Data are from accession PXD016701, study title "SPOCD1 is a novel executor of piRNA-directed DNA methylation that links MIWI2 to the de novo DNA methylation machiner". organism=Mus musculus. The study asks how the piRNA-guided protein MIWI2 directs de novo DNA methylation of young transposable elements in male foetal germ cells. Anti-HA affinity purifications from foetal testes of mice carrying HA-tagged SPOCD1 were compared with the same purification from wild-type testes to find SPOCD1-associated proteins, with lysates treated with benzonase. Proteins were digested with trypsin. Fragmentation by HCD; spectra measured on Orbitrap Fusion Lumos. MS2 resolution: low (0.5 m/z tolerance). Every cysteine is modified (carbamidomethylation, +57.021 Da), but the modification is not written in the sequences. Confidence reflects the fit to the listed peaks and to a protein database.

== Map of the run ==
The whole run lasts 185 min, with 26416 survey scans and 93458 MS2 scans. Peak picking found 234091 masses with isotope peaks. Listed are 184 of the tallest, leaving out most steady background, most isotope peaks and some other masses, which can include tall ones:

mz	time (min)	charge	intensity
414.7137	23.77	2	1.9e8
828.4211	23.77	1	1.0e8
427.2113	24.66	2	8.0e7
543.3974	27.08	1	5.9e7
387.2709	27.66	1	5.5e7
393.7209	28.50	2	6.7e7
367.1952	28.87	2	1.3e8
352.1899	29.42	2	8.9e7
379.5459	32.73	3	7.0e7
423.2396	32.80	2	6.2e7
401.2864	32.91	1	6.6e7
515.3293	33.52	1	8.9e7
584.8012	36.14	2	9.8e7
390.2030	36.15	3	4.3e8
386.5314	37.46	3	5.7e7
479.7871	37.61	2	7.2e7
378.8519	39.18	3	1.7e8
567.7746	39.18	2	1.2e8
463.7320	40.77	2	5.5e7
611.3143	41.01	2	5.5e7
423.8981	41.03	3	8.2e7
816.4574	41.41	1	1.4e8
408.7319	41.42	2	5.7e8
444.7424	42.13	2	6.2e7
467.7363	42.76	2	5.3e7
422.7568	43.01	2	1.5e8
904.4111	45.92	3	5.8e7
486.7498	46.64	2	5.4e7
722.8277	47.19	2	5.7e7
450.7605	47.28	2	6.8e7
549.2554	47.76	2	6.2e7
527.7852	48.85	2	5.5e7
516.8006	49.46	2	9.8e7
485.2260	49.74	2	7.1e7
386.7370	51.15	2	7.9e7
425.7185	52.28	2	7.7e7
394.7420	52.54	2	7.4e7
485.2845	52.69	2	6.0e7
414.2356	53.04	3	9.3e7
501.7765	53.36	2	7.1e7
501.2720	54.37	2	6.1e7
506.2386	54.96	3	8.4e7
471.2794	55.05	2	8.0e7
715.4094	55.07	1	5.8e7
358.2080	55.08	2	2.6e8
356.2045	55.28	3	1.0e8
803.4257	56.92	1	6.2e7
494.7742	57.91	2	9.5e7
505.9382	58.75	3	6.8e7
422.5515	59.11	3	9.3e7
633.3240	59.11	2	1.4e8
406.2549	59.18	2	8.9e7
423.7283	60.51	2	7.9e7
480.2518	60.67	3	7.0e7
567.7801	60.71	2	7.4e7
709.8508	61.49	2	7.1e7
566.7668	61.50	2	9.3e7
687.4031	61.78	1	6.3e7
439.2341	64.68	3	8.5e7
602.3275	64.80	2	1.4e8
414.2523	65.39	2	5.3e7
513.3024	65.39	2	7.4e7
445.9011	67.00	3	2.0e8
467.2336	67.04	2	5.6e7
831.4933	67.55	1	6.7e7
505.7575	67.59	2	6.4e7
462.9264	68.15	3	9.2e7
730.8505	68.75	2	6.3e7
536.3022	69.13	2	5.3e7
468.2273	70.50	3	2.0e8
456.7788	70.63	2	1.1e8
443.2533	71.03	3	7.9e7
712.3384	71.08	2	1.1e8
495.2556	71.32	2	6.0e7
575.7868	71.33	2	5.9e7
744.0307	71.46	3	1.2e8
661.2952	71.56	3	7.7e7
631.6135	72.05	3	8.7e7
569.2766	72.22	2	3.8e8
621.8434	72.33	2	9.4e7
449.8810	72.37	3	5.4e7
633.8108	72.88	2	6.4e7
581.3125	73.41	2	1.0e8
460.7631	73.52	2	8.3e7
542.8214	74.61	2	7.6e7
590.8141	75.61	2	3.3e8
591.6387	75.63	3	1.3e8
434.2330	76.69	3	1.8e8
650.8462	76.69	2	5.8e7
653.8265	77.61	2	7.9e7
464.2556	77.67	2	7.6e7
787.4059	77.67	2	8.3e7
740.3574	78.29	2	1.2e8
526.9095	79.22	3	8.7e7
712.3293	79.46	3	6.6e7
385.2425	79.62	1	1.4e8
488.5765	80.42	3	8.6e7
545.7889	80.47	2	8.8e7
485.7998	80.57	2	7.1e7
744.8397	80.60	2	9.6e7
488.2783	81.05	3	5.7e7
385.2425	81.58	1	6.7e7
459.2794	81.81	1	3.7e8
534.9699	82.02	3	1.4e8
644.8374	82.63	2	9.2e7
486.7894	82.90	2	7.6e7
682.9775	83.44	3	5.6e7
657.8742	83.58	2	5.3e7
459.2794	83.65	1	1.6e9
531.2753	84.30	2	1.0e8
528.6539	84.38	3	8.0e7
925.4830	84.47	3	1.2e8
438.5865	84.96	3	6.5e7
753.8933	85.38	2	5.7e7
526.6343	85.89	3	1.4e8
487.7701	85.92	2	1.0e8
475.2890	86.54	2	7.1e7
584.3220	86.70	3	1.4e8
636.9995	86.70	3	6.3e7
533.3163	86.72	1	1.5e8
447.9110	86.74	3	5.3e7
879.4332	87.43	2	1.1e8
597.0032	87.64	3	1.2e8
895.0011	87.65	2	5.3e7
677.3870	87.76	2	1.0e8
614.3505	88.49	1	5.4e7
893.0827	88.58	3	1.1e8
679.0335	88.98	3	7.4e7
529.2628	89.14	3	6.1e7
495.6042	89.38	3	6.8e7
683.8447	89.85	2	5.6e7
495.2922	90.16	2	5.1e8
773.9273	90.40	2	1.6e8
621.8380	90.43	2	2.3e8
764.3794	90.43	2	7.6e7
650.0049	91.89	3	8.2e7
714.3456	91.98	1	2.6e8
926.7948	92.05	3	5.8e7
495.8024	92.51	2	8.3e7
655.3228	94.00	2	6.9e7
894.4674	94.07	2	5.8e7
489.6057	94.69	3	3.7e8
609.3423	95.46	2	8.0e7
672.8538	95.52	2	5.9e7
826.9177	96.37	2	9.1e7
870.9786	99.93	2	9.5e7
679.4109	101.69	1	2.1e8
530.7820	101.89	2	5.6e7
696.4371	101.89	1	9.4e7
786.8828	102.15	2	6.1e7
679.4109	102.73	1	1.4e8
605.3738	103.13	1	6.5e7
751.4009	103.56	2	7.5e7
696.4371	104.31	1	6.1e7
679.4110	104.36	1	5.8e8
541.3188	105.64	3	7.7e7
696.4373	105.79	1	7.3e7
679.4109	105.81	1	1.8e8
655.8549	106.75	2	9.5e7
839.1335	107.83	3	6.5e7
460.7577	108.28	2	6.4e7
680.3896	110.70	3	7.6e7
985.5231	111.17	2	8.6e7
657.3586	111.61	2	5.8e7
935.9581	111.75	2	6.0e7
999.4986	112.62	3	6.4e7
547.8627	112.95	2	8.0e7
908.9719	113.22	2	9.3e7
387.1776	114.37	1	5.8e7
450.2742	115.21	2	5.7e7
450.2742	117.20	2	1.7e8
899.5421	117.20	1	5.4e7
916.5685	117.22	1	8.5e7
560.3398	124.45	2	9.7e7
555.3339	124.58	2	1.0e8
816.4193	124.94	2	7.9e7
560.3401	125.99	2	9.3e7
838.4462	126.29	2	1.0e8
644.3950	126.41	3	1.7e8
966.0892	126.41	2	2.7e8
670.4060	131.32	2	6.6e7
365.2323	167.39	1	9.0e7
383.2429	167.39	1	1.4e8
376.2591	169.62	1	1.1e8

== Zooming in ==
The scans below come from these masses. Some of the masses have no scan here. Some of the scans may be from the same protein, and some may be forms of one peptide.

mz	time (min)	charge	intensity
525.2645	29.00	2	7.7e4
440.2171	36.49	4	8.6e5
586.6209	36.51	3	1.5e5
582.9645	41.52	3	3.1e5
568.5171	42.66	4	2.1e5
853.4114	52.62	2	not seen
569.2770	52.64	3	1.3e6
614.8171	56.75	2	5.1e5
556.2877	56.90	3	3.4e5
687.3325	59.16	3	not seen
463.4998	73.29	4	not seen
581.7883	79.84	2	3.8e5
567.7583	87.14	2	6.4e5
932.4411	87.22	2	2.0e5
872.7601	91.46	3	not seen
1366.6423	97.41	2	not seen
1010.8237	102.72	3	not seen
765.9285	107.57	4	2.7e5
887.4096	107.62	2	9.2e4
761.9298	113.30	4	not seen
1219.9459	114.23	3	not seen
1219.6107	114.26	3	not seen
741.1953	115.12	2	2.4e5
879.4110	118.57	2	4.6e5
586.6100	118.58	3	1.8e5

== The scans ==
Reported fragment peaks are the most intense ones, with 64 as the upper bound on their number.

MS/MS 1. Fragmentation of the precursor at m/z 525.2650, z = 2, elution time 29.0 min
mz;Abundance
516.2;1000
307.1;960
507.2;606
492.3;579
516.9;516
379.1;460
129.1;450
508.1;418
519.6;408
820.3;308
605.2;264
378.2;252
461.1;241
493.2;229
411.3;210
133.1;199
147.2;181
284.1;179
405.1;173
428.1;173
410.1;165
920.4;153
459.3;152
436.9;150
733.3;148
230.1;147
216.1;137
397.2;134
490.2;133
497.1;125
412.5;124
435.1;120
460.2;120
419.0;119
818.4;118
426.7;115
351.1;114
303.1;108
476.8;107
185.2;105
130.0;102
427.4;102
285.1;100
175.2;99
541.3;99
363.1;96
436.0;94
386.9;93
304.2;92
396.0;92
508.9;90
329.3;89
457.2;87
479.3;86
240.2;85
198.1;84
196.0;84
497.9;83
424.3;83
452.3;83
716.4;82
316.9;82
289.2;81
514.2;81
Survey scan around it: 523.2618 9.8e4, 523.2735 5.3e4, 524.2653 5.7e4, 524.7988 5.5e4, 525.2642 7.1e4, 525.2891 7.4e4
Likeliest peptide: QTSQISGSNK (secure, 99%)
Explained peaks:
516.2  parent-H2O^2
492.3  y5
129.1  y1-H2O
820.3  y8
605.2  y6
461.1  y9^2
493.2  y5+i
405.1  y4
428.1  b4-NH3
733.3  y7
230.1  b2
303.1  y6^2

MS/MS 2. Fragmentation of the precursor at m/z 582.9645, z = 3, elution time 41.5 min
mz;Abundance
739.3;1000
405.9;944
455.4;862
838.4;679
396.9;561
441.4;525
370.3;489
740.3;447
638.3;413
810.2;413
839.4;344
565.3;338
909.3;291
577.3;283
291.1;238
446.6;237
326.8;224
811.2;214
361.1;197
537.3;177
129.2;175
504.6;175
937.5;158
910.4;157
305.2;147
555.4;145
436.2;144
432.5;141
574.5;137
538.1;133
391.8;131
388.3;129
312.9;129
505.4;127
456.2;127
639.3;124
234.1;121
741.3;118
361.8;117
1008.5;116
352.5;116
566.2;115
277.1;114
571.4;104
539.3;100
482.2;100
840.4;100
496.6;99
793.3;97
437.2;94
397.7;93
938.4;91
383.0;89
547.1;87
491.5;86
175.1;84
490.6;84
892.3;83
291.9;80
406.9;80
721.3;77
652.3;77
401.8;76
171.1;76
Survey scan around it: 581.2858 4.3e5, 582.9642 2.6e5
Likeliest peptide: KSNNHASAVVTTTMASK (secure, 99%)
Explained peaks:
739.3  b7 or y7
405.9  b8^2
455.4  b9^2
838.4  y8
396.9  b8-H2O^2
370.3  b7^2 or y7^2
638.3  y6
810.2  y16^2
839.4  y8+i
909.3  b9
291.1  b5^2
326.8  b6^2
537.3  y5
504.6  y10^2 or b10^2
937.5  y9
910.4  b9+i
305.2  y3
555.4  b11^2
436.2  y4
639.3  y6+i
234.1  y2
1008.5  y10 or b10
938.4  y9+i

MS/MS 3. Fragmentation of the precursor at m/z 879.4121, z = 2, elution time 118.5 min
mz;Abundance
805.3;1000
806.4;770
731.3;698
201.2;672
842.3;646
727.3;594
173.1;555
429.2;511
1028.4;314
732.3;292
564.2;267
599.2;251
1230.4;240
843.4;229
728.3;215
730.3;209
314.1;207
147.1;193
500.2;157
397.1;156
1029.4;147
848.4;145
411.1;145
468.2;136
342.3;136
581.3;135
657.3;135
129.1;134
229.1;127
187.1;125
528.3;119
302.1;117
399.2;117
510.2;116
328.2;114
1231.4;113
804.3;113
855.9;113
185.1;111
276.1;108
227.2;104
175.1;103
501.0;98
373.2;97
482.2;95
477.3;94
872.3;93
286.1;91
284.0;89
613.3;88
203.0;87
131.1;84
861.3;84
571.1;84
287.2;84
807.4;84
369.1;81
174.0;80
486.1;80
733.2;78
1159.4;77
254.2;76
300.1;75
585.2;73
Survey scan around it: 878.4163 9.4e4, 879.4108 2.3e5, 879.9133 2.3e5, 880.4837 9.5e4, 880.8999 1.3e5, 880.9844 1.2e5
Likeliest peptide: SLLDVAMWDYSSNTR (secure, 99%)
Explained peaks:
201.2  b2
842.3  y7
727.3  y6
173.1  a2
429.2  b4
1028.4  y8
564.2  y5
599.2  b6
1230.4  y10
843.4  y7+i
728.3  y6+i
730.3  b7
314.1  b3
500.2  a5
1029.4  y8+i
411.1  b4-H2O
581.3  b6-H2O
528.3  b5
510.2  b5-H2O
1231.4  y10+i
276.1  y2
175.1  y1
477.3  y4
286.1  a3
1159.4  y9

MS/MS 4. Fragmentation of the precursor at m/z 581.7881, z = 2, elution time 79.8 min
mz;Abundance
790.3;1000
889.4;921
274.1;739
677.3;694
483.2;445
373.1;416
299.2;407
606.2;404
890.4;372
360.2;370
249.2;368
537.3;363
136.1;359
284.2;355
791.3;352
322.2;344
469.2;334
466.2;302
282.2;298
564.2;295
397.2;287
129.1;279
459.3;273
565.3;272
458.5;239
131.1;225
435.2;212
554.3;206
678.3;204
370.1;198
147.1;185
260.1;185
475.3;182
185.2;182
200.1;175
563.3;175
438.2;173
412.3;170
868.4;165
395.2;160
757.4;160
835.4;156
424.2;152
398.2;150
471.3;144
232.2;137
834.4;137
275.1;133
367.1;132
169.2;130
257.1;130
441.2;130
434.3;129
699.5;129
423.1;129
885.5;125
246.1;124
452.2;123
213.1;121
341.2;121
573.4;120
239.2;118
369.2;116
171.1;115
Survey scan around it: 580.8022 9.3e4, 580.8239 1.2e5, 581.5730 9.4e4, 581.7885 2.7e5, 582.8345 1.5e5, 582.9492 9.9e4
Likeliest peptide: ICVLAMDGAGR (secure, 99%)
Explained peaks:
790.3  y8
889.4  y9
274.1  b2
677.3  y7
373.1  b3
606.2  y6
890.4  y9+i
360.2  y4
791.3  y8+i
678.3  y7+i
475.3  y5
232.2  y2
246.1  a2

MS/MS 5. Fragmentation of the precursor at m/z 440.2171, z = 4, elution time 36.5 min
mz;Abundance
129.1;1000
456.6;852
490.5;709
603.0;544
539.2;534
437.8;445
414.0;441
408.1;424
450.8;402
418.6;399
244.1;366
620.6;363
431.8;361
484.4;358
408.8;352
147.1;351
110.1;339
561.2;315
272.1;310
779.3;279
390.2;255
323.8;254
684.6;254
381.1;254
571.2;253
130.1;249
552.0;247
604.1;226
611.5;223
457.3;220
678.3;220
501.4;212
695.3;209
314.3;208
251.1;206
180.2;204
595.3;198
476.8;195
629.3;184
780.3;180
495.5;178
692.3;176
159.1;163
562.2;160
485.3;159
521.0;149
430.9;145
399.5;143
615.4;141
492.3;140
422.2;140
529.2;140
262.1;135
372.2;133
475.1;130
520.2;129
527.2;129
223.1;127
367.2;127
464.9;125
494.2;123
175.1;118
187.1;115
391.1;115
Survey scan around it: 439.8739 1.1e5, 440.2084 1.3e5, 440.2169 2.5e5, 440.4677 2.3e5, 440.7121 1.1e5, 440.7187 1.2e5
Likeliest peptide: ECTGAHIDIDKQKDK (secure, 99%)
Explained peaks:
129.1  y1-H2O
456.6  y12^3
490.5  y13^3 or b9-H2O^2
437.8  y7^2 or y11^3
414.0  y10^3
620.6  y10^2 or b11^2
147.1  y1
110.1  immonium H
272.1  b2-H2O
390.2  y3
323.8  y5^2
684.6  y12^2
552.0  y9^2
495.5  y8^2
262.1  y2 or a2

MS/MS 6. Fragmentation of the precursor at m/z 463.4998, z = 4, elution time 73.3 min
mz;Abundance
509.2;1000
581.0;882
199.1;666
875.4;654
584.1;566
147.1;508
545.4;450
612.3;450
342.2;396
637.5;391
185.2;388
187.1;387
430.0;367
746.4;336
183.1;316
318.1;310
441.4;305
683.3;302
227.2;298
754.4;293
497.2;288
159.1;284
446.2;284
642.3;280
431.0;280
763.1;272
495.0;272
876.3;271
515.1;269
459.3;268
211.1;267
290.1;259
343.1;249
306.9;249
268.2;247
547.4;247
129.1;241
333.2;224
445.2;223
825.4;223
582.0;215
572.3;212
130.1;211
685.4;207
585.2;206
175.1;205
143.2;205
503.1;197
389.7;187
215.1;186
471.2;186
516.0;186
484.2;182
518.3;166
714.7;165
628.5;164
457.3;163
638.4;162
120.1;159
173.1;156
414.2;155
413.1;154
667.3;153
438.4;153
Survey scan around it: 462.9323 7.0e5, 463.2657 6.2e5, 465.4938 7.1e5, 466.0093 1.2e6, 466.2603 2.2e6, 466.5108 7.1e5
Likeliest peptide: GIKGDITPLMAAAN(+0.98)GGHVK (probable, 95%)
Explained peaks:
584.1  y12^2
147.1  y1
612.3  y6
342.2  y7^2
683.3  y7
754.4  y8
497.2  y5
459.3  parent-H2O^4
306.9  y6^2
129.1  y1-H2O
825.4  y9
685.4  b7
471.2  b5
667.3  b7-H2O

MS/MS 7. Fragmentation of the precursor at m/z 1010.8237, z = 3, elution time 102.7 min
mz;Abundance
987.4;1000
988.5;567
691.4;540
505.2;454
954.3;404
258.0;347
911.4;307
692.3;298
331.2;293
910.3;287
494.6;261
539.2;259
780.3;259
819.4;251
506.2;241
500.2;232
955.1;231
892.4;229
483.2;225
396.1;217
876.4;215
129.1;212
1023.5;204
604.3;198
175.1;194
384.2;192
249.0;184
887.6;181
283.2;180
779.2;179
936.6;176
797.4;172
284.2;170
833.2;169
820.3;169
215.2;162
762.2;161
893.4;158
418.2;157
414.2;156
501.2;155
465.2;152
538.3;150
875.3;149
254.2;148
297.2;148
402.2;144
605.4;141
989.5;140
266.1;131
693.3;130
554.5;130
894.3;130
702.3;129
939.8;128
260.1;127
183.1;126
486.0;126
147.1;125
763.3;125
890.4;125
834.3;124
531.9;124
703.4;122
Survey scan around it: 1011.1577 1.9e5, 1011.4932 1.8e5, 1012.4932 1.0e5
Likeliest peptide: QHFSPLSLLTPCSSASNESPAQSVSSGVR (secure, 99%)
Explained peaks:
987.4  y10
988.5  y10+i
691.4  y7
505.2  y5
954.3  y19^2
331.2  y3
910.3  b8
780.3  b7-NH3
819.4  y8
500.2  b4
892.4  b8-H2O
396.1  b3-NH3
1023.5  b9
604.3  y6
175.1  y1
249.0  b2-NH3
797.4  b7
820.3  y8+i
418.2  y4
266.1  b2
890.4  y9

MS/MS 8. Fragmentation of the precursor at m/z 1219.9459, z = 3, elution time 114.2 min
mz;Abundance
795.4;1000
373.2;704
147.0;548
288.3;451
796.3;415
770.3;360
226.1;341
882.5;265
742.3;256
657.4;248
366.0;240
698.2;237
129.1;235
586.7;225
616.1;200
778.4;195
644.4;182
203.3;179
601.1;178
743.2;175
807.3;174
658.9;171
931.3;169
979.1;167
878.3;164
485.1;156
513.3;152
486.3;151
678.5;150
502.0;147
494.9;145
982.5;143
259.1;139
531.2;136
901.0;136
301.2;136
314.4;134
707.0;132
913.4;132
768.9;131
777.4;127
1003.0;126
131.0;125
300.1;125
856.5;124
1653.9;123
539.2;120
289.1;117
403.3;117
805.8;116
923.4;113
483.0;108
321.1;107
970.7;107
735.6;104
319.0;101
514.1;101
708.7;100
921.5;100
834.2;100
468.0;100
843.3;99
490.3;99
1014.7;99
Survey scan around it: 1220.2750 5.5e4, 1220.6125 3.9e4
Likeliest peptide: SAPQFIPSNRVDTAASSSWLAGSCSPVSPPVVDLR selected as M+2 (probable, 90%)
Explained peaks:
795.4  y7
288.3  y2
796.3  y7+i
882.5  y8
698.2  y6
778.4  b15^2 or y7-NH3
644.4  b6
513.3  b5-H2O
531.2  b5
301.2  y5^2
707.0  y13^2
777.4  y7-H2O
131.0  a2
856.5  b17-H2O^2
1653.9  y16
403.3  y3
735.6  y14^2

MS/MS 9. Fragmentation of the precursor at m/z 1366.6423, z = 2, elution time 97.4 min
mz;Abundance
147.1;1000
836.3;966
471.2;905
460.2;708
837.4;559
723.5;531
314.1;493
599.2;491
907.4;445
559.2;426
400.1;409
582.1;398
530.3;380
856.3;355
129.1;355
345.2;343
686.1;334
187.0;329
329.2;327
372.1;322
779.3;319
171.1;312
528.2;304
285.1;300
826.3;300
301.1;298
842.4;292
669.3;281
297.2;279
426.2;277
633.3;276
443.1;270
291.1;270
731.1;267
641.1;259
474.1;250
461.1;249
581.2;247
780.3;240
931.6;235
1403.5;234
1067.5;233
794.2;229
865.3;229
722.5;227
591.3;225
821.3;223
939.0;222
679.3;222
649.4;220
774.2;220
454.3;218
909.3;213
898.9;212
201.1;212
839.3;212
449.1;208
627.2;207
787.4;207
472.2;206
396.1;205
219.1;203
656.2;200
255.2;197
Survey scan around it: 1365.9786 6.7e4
Likeliest peptide: ADVNAQSSTGNTALTYACAGGYVDVVK (secure, 99%)
Explained peaks:
147.1  y1
836.3  y8
471.2  b5
460.2  y4
837.4  y8+i
599.2  b6
907.4  y9
559.2  y5
400.1  b4
582.1  b6-NH3
856.3  b9-H2O
129.1  y1-H2O
345.2  y3
686.1  b7
187.0  b2
372.1  a4
779.3  y7
669.3  b7-NH3
443.1  a5
461.1  y4+i
581.2  b6-H2O
1067.5  y10
722.5  y6
472.2  b5+i

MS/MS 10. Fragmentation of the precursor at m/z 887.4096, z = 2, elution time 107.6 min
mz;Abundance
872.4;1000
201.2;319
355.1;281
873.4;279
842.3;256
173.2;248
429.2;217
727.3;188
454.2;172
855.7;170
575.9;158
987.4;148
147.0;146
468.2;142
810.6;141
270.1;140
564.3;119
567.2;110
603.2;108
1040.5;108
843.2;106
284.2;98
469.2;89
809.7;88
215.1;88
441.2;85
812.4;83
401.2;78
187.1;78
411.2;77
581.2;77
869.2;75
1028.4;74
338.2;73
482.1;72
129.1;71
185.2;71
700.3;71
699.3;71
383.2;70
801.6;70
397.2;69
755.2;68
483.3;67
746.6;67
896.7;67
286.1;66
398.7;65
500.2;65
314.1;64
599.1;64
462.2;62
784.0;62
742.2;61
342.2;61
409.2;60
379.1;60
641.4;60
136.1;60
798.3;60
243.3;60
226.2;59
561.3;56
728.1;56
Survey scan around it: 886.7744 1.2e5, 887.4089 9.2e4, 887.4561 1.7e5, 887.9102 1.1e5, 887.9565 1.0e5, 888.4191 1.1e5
Against scan 3, the neutral mass is about 15.99 Da heavier. Recurring here: scan 3's b2, b3, b4, y5, y6, y7 and y8.
Likeliest peptide: SLLDVAM(+15.99)WDYSSNTR (secure, 98%)
Explained peaks:
201.2  b2
842.3  y7
173.2  a2
429.2  b4
727.3  y6
564.3  y5
843.2  y7+i
401.2  a4
411.2  b4-H2O
581.2  b6-H2O
1028.4  y8
314.1  b3
136.1  immonium Y

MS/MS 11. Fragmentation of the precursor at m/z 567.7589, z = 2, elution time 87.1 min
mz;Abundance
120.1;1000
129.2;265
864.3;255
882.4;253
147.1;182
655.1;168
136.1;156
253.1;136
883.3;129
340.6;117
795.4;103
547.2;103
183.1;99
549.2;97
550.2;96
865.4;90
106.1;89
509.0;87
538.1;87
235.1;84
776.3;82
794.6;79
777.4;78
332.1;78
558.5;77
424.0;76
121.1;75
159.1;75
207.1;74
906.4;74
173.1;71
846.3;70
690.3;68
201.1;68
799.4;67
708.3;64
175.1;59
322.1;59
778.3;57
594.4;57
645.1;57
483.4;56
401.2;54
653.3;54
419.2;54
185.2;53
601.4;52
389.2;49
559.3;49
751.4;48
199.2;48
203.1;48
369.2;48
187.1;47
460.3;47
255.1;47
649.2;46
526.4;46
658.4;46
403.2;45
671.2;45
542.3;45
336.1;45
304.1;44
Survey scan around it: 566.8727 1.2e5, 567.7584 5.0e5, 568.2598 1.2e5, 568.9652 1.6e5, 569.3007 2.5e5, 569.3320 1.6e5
Likeliest peptide: DGYKPFSSFS (secure, 99%)
Explained peaks:
120.1  immonium F
864.3  b8-H2O
882.4  b8
136.1  immonium Y
253.1  y2
883.3  b8+i
795.4  b7
106.1  y1
235.1  y2-H2O
173.1  b2
690.3  b6-H2O
799.4  y7
708.3  b6
322.1  y3-H2O
653.3  y6-H2O
671.2  y6
336.1  b3

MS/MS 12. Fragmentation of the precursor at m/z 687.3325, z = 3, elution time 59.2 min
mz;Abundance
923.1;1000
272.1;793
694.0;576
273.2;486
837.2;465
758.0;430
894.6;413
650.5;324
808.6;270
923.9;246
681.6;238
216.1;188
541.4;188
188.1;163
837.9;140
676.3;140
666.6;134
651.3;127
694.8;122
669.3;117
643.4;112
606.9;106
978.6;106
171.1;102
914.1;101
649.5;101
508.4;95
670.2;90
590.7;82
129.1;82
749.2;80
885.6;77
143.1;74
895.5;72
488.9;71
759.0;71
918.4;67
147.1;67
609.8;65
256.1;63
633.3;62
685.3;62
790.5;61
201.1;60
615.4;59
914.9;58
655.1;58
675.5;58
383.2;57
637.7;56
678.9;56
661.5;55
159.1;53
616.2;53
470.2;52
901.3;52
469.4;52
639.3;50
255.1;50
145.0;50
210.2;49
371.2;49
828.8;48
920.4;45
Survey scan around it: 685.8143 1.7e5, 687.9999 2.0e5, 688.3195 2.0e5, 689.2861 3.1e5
Likeliest peptide: NTGN(+0.98)GTQSSMGSPLTRPTPR (probable, 90%)
Explained peaks:
923.1  y18^2
272.1  y2
694.0  y13^2
837.2  y16^2
758.0  y14^2
894.6  y17^2
650.5  y12^2
808.6  y15^2
681.6  parent-H2O^3
216.1  b2
541.4  y10^2
188.1  a2
606.9  y11^2
914.1  y18-H2O^2
649.5  y19^3
256.1  b3-NH3
470.2  y4
469.4  y8^2
371.2  b4-NH3

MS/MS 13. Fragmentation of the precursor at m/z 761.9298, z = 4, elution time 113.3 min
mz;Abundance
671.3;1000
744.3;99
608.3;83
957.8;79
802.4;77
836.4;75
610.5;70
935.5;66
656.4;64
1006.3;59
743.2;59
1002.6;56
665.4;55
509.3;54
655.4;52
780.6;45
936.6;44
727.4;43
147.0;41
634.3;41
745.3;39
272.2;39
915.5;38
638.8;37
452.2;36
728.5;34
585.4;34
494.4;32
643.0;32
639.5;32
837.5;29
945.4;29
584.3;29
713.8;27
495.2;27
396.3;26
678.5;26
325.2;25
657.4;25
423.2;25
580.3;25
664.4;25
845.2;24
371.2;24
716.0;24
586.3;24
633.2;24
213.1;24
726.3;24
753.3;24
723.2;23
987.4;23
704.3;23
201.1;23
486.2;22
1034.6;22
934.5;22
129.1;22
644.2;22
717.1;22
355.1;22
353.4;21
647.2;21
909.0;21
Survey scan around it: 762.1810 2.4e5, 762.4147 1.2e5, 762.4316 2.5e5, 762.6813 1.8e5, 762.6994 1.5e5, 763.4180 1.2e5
Likeliest peptide: VPVQALPMVVPPQEPDKPPANLAATLPVR (secure, 98%)
Explained peaks:
671.3  y19^3
608.3  b6
836.4  b8
935.5  b9
656.4  y6
727.4  y7
585.4  y5
837.5  b8+i
657.4  y6+i
371.2  y3
1034.6  b10
909.0  y17^2

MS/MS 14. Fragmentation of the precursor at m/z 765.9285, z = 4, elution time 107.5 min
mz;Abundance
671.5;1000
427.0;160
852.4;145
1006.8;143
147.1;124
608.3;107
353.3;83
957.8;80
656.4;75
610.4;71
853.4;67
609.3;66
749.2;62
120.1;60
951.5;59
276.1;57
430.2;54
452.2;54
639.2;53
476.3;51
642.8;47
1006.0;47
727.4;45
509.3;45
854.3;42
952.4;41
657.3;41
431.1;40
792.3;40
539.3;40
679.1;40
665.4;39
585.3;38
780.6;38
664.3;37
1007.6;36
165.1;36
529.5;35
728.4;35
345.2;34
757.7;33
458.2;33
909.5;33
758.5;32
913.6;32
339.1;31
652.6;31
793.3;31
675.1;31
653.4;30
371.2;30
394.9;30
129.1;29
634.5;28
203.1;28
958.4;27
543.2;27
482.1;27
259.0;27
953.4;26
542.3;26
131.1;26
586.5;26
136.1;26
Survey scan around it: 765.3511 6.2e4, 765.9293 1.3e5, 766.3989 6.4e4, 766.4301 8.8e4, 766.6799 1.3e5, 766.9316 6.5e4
Compared with scan 13, this peptide measures about 15.99 Da heavier. The peaks in common include that scan's b6, y3, y5, y6, y7 and y19^3. Shifted by that mass: that scan's b8 to 852.4, b9 to 951.5.
Likeliest peptide: VPVQALPM(+15.99)VVPPQEPDKPPANLAATLPVR (probable, 90%)
Explained peaks:
671.5  y19^3
427.0  b8^2
852.4  b8
608.3  b6
353.3  y3-H2O or b7^2
656.4  y6
853.4  b8+i
951.5  b9
1006.0  y19^2
727.4  y7
952.4  b9+i
657.3  y6+i
585.3  y5
371.2  y3

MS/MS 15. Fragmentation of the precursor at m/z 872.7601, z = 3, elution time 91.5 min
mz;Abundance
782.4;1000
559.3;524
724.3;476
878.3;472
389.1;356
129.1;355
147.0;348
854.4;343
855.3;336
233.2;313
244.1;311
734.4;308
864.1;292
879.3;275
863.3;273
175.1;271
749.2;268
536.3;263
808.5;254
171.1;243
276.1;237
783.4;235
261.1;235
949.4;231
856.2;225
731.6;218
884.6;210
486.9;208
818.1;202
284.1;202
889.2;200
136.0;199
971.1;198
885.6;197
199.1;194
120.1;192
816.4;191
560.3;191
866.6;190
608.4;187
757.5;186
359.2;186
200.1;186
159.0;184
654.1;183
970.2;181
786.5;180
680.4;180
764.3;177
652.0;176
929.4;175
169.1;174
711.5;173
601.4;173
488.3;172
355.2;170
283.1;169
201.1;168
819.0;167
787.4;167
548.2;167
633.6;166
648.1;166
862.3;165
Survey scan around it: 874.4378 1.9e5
Likeliest peptide: GTEAKPGQSNPVSIAETAETCIAER (probable, 90%)
Explained peaks:
878.3  y7
244.1  b5^2
879.3  y7+i
175.1  y1
749.2  y6
949.4  y8
359.2  b4
159.0  b2
488.3  y4
648.1  y5

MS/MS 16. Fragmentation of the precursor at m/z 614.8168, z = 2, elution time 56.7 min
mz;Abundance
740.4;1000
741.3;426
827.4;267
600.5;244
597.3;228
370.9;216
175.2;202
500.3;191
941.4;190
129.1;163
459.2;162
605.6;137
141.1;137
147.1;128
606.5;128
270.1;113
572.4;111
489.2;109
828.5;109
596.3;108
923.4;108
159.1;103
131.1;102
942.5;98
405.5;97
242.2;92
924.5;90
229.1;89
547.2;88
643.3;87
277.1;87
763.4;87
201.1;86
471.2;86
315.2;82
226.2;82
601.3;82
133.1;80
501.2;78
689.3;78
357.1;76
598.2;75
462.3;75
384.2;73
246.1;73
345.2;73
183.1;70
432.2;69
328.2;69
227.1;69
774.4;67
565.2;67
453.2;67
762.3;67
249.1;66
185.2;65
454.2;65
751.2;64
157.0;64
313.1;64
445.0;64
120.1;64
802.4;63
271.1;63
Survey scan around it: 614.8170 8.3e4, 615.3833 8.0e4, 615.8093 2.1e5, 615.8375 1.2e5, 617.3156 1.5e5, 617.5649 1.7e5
Likeliest peptide: GTENSPALNVAR (secure, 99%)
Explained peaks:
740.4  y7
741.3  y7+i
827.4  y8
370.9  y7^2
175.2  y1
941.4  y9
459.2  y4
141.1  b2-H2O
270.1  b3-H2O
572.4  y5
489.2  b5
828.5  y8+i
159.1  b2
131.1  a2
942.5  y9+i
229.1  y2-NH3
643.3  y6
471.2  b5-H2O
384.2  b4-H2O
246.1  y2
345.2  y3
328.2  y3-NH3
157.0  y1-H2O

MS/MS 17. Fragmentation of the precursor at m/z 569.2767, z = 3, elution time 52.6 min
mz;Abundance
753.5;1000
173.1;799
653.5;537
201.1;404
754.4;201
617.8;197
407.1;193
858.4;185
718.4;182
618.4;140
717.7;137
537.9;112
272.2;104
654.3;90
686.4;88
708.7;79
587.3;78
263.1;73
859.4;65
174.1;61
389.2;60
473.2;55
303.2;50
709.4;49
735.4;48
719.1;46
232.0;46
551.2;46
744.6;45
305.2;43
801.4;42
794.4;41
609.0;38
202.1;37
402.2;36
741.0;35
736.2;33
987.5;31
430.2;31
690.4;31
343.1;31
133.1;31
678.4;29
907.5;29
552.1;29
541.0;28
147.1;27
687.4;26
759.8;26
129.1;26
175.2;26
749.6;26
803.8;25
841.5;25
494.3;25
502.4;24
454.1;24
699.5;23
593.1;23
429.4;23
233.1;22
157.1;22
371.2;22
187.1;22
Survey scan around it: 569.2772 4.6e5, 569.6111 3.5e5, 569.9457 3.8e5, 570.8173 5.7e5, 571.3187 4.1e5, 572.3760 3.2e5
Likeliest peptide: SLAEACSEGDVNAVRK (secure, 99%)
Explained peaks:
753.5  y14^2
173.1  a2
653.5  y12^2
201.1  b2
858.4  y8
717.7  y13^2
537.9  y10^2
272.2  b3
686.4  y6
587.3  y5
859.4  y8+i
473.2  y4
303.2  y2
402.2  y3
987.5  y9
147.1  y1
687.4  y6+i
129.1  y1-H2O
494.3  y9^2

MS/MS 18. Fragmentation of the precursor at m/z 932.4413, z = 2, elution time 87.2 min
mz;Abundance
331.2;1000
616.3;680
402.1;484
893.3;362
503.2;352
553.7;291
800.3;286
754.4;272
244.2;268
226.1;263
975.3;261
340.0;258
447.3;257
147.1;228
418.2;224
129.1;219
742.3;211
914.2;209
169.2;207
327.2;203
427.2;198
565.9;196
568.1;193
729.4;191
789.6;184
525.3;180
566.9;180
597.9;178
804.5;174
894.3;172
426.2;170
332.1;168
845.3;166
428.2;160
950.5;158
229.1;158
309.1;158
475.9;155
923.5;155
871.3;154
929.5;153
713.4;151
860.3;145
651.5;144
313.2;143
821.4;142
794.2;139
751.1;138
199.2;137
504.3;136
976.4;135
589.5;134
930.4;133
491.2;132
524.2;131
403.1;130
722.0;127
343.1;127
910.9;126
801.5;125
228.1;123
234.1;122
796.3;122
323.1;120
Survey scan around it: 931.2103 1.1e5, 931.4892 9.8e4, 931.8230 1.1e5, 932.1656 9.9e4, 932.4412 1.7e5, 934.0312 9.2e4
Likeliest peptide: ENNSGTNSMEAILTAPSK (secure, 99%)
Explained peaks:
331.2  y3
616.3  y6
402.1  y4
503.2  y5
800.3  y8
244.2  b2
226.1  b2-H2O
340.0  b3-H2O
147.1  y1
427.2  b4-H2O
729.4  y7
923.5  parent-H2O^2
929.5  y9
504.3  y5+i
403.1  y4+i
234.1  y2

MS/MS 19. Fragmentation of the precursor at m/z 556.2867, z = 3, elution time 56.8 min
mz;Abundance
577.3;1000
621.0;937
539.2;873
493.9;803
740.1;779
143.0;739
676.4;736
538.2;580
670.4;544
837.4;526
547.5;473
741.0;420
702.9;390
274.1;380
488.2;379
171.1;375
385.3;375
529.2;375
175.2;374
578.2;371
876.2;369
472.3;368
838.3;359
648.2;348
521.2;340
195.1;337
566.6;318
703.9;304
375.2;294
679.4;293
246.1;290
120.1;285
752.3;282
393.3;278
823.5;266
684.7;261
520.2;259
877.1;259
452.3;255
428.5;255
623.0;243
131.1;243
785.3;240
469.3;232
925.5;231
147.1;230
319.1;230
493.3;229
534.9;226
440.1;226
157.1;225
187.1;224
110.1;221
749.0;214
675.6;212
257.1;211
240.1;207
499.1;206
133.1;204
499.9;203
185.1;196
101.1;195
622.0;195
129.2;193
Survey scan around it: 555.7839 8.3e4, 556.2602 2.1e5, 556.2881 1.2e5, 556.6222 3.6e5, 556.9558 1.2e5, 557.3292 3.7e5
Likeliest peptide: AVQQSPLSAHSADSIR (secure, 99%)
Explained peaks:
577.3  y11^2
621.0  y12^2
143.0  a2
171.1  b2
385.3  y11^3
529.2  y10^2
175.2  y1
472.3  y9^2
648.2  y6
375.2  y3
393.3  y7^2
785.3  y7
157.1  y1-H2O
110.1  immonium H
749.0  y14^2
499.9  y14^3

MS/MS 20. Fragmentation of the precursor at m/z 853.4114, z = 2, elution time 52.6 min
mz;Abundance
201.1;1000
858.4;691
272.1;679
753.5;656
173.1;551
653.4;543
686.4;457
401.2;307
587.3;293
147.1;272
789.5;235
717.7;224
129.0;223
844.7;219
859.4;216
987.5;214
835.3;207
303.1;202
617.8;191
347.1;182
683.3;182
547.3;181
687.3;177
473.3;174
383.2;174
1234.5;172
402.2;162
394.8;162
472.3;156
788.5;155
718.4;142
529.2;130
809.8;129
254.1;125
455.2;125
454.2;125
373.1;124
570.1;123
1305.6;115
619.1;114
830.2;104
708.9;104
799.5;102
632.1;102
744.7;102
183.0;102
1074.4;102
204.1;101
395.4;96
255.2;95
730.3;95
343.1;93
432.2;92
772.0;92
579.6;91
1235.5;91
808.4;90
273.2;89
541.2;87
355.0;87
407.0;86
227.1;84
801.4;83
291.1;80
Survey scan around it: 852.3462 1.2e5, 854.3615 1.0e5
Same neutral mass as scan 17, at another charge and at about the same time. The peaks in common include that scan's y3, y4, y5, y6, y8, y9, y12^2 and y14^2.
Likeliest peptide: SLAEACSEGDVNAVRK (secure, 99%)
Explained peaks:
201.1  b2
858.4  y8
272.1  b3
753.5  y14^2
173.1  a2
653.4  y12^2
686.4  y6
401.2  b4
587.3  y5
147.1  y1
129.0  y1-H2O
859.4  y8+i
987.5  y9
303.1  y2
617.8  y11^2
687.3  y6+i
473.3  y4
383.2  b4-H2O
1234.5  y11
402.2  y3
472.3  b5
254.1  b3-H2O
454.2  b5-H2O
373.1  a4
1305.6  y12
830.2  b8-H2O
632.1  b6
183.0  b2-H2O
1074.4  y10
1235.5  y11+i
801.4  y7

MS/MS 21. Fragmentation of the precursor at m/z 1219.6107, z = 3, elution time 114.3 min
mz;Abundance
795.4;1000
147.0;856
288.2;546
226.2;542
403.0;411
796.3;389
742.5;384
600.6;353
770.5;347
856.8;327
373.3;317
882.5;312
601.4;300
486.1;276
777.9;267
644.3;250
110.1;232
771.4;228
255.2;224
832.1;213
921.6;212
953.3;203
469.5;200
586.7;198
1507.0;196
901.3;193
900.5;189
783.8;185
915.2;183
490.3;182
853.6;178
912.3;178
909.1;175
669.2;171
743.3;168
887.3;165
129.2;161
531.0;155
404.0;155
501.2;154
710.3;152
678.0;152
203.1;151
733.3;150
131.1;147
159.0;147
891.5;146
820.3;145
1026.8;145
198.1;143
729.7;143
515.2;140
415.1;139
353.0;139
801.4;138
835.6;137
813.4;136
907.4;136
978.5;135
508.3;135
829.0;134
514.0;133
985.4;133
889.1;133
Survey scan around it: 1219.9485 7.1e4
Likeliest peptide: SAPQFIPSNRVDTAASSSWLAGSCSPVSPPVVDLR selected as M+1 (probable, 90%)
Explained peaks:
795.4  y7
288.2  y2
403.0  y3
796.3  y7+i
882.5  y8
644.3  b6
1507.0  y29^2
909.1  b18^2
404.0  y3+i
131.1  a2

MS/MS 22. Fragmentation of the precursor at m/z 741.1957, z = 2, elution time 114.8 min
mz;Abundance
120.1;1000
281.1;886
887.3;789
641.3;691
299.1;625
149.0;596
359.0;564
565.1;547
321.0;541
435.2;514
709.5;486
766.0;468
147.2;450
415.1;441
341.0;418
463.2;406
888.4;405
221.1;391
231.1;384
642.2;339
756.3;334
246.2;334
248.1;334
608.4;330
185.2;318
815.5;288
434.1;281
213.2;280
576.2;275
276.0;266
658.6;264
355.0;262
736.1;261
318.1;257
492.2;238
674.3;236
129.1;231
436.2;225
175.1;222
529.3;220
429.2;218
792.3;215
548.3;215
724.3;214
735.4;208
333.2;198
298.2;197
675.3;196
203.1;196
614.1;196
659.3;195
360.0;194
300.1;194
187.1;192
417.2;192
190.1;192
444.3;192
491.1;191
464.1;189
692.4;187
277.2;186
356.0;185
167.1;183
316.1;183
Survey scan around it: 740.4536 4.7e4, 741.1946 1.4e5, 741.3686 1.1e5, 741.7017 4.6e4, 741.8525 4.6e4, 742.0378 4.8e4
Likeliest peptide: unassigned

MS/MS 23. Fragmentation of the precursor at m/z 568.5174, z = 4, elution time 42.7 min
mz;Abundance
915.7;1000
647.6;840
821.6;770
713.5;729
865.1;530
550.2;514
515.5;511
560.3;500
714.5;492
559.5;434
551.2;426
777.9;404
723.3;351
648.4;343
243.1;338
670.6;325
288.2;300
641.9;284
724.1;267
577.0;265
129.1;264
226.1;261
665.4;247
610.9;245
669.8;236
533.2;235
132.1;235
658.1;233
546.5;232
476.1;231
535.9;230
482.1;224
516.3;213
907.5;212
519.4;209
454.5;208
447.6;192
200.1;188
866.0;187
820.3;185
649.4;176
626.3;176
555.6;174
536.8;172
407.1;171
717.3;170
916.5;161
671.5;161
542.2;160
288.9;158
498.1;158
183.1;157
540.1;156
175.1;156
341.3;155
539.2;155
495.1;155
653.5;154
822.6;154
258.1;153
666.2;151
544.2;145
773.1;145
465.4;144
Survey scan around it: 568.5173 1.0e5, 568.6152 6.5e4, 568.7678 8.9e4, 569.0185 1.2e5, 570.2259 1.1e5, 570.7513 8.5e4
Likeliest peptide: NQAQTSSESSFDKNVDRTEK (secure, 99%)
Explained peaks:
915.7  y16^2
821.6  y14^2
713.5  y12^2
865.1  y15^2
777.9  y13^2
648.4  y5
243.1  b2
641.9  b12^2
129.1  y1-H2O
226.1  b2-NH3
610.9  y16^3
669.8  y11^2
533.2  y4
649.4  y5+i
626.3  y10^2
717.3  b7
653.5  y17^3

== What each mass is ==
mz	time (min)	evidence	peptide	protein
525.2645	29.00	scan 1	QTSQISGSNK	Apc
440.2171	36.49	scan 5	ECTGAHIDIDKQKDK	Ankrd17
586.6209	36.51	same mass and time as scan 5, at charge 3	ECTGAHIDIDKQKDK	Ankrd17
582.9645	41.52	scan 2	KSNNHASAVVTTTMASK	Ankrd17
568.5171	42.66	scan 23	NQAQTSSESSFDKNVDRTEK	Atad2
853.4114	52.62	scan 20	SLAEACSEGDVNAVRK	Ankrd17
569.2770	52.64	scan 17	SLAEACSEGDVNAVRK	Ankrd17
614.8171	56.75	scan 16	GTENSPALNVAR	Ibtk
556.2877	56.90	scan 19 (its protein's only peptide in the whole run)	AVQQSPLSAHSADSIR	Pnma5 (rests on one peptide)
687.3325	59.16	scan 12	NTGN(+0.98)GTQSSMGSPLTRPTPR	Clasp2
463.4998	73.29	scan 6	GIKGDITPLMAAAN(+0.98)GGHVK	Ankrd17
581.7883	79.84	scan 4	ICVLAMDGAGR	Ibtk
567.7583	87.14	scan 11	DGYKPFSSFS	Mael
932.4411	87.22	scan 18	ENNSGTNSMEAILTAPSK	Ibtk
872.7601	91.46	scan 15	GTEAKPGQSNPVSIAETAETCIAER	Apc
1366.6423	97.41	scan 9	ADVNAQSSTGNTALTYACAGGYVDVVK	Ankrd17
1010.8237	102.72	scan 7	QHFSPLSLLTPCSSASNESPAQSVSSGVR	Ankrd17
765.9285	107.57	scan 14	VPVQALPM(+15.99)VVPPQEPDKPPANLAATLPVR	Ankrd17
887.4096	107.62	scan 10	SLLDVAM(+15.99)WDYSSNTR	Mael
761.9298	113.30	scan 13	VPVQALPMVVPPQEPDKPPANLAATLPVR	Ankrd17
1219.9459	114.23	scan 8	SAPQFIPSNRVDTAASSSWLAGSCSPVSPPVVDLR selected as M+2	Ibtk
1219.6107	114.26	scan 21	SAPQFIPSNRVDTAASSSWLAGSCSPVSPPVVDLR selected as M+1	Ibtk
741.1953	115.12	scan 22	no label	-
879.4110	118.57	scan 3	SLLDVAMWDYSSNTR	Mael
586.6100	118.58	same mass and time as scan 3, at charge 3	SLLDVAMWDYSSNTR	Mael

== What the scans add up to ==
- Scans 1 and 15: 2 peptides of Adenomatous polyposis coli protein (Apc, Q61315). These scans cover residues 2288-2297 and 2737-2761 of its 2845 residues.
- Scans 2, 5, 6, 7, 9, 13, 14, 17 and 20: 7 peptides of Ankyrin repeat domain-containing protein 17 (Ankrd17, Q99NH0). These scans cover residues 233-248, 293-311, 321-347, 743-771, 1630-1646, 1749-1763 and 2370-2398 of its 2603 residues.
- Scans 3, 10 and 11: 2 peptides of Protein maelstrom homolog (Mael, Q8BVN9). These scans cover residues 268-282 and 425-434 of its 434 residues.
- Scans 4, 8, 16, 18 and 21: 4 peptides of Inhibitor of Bruton tyrosine kinase (Ibtk, Q6ZPR6). These scans cover residues 406-416, 1089-1123, 1167-1184 and 1230-1241 of its 1352 residues.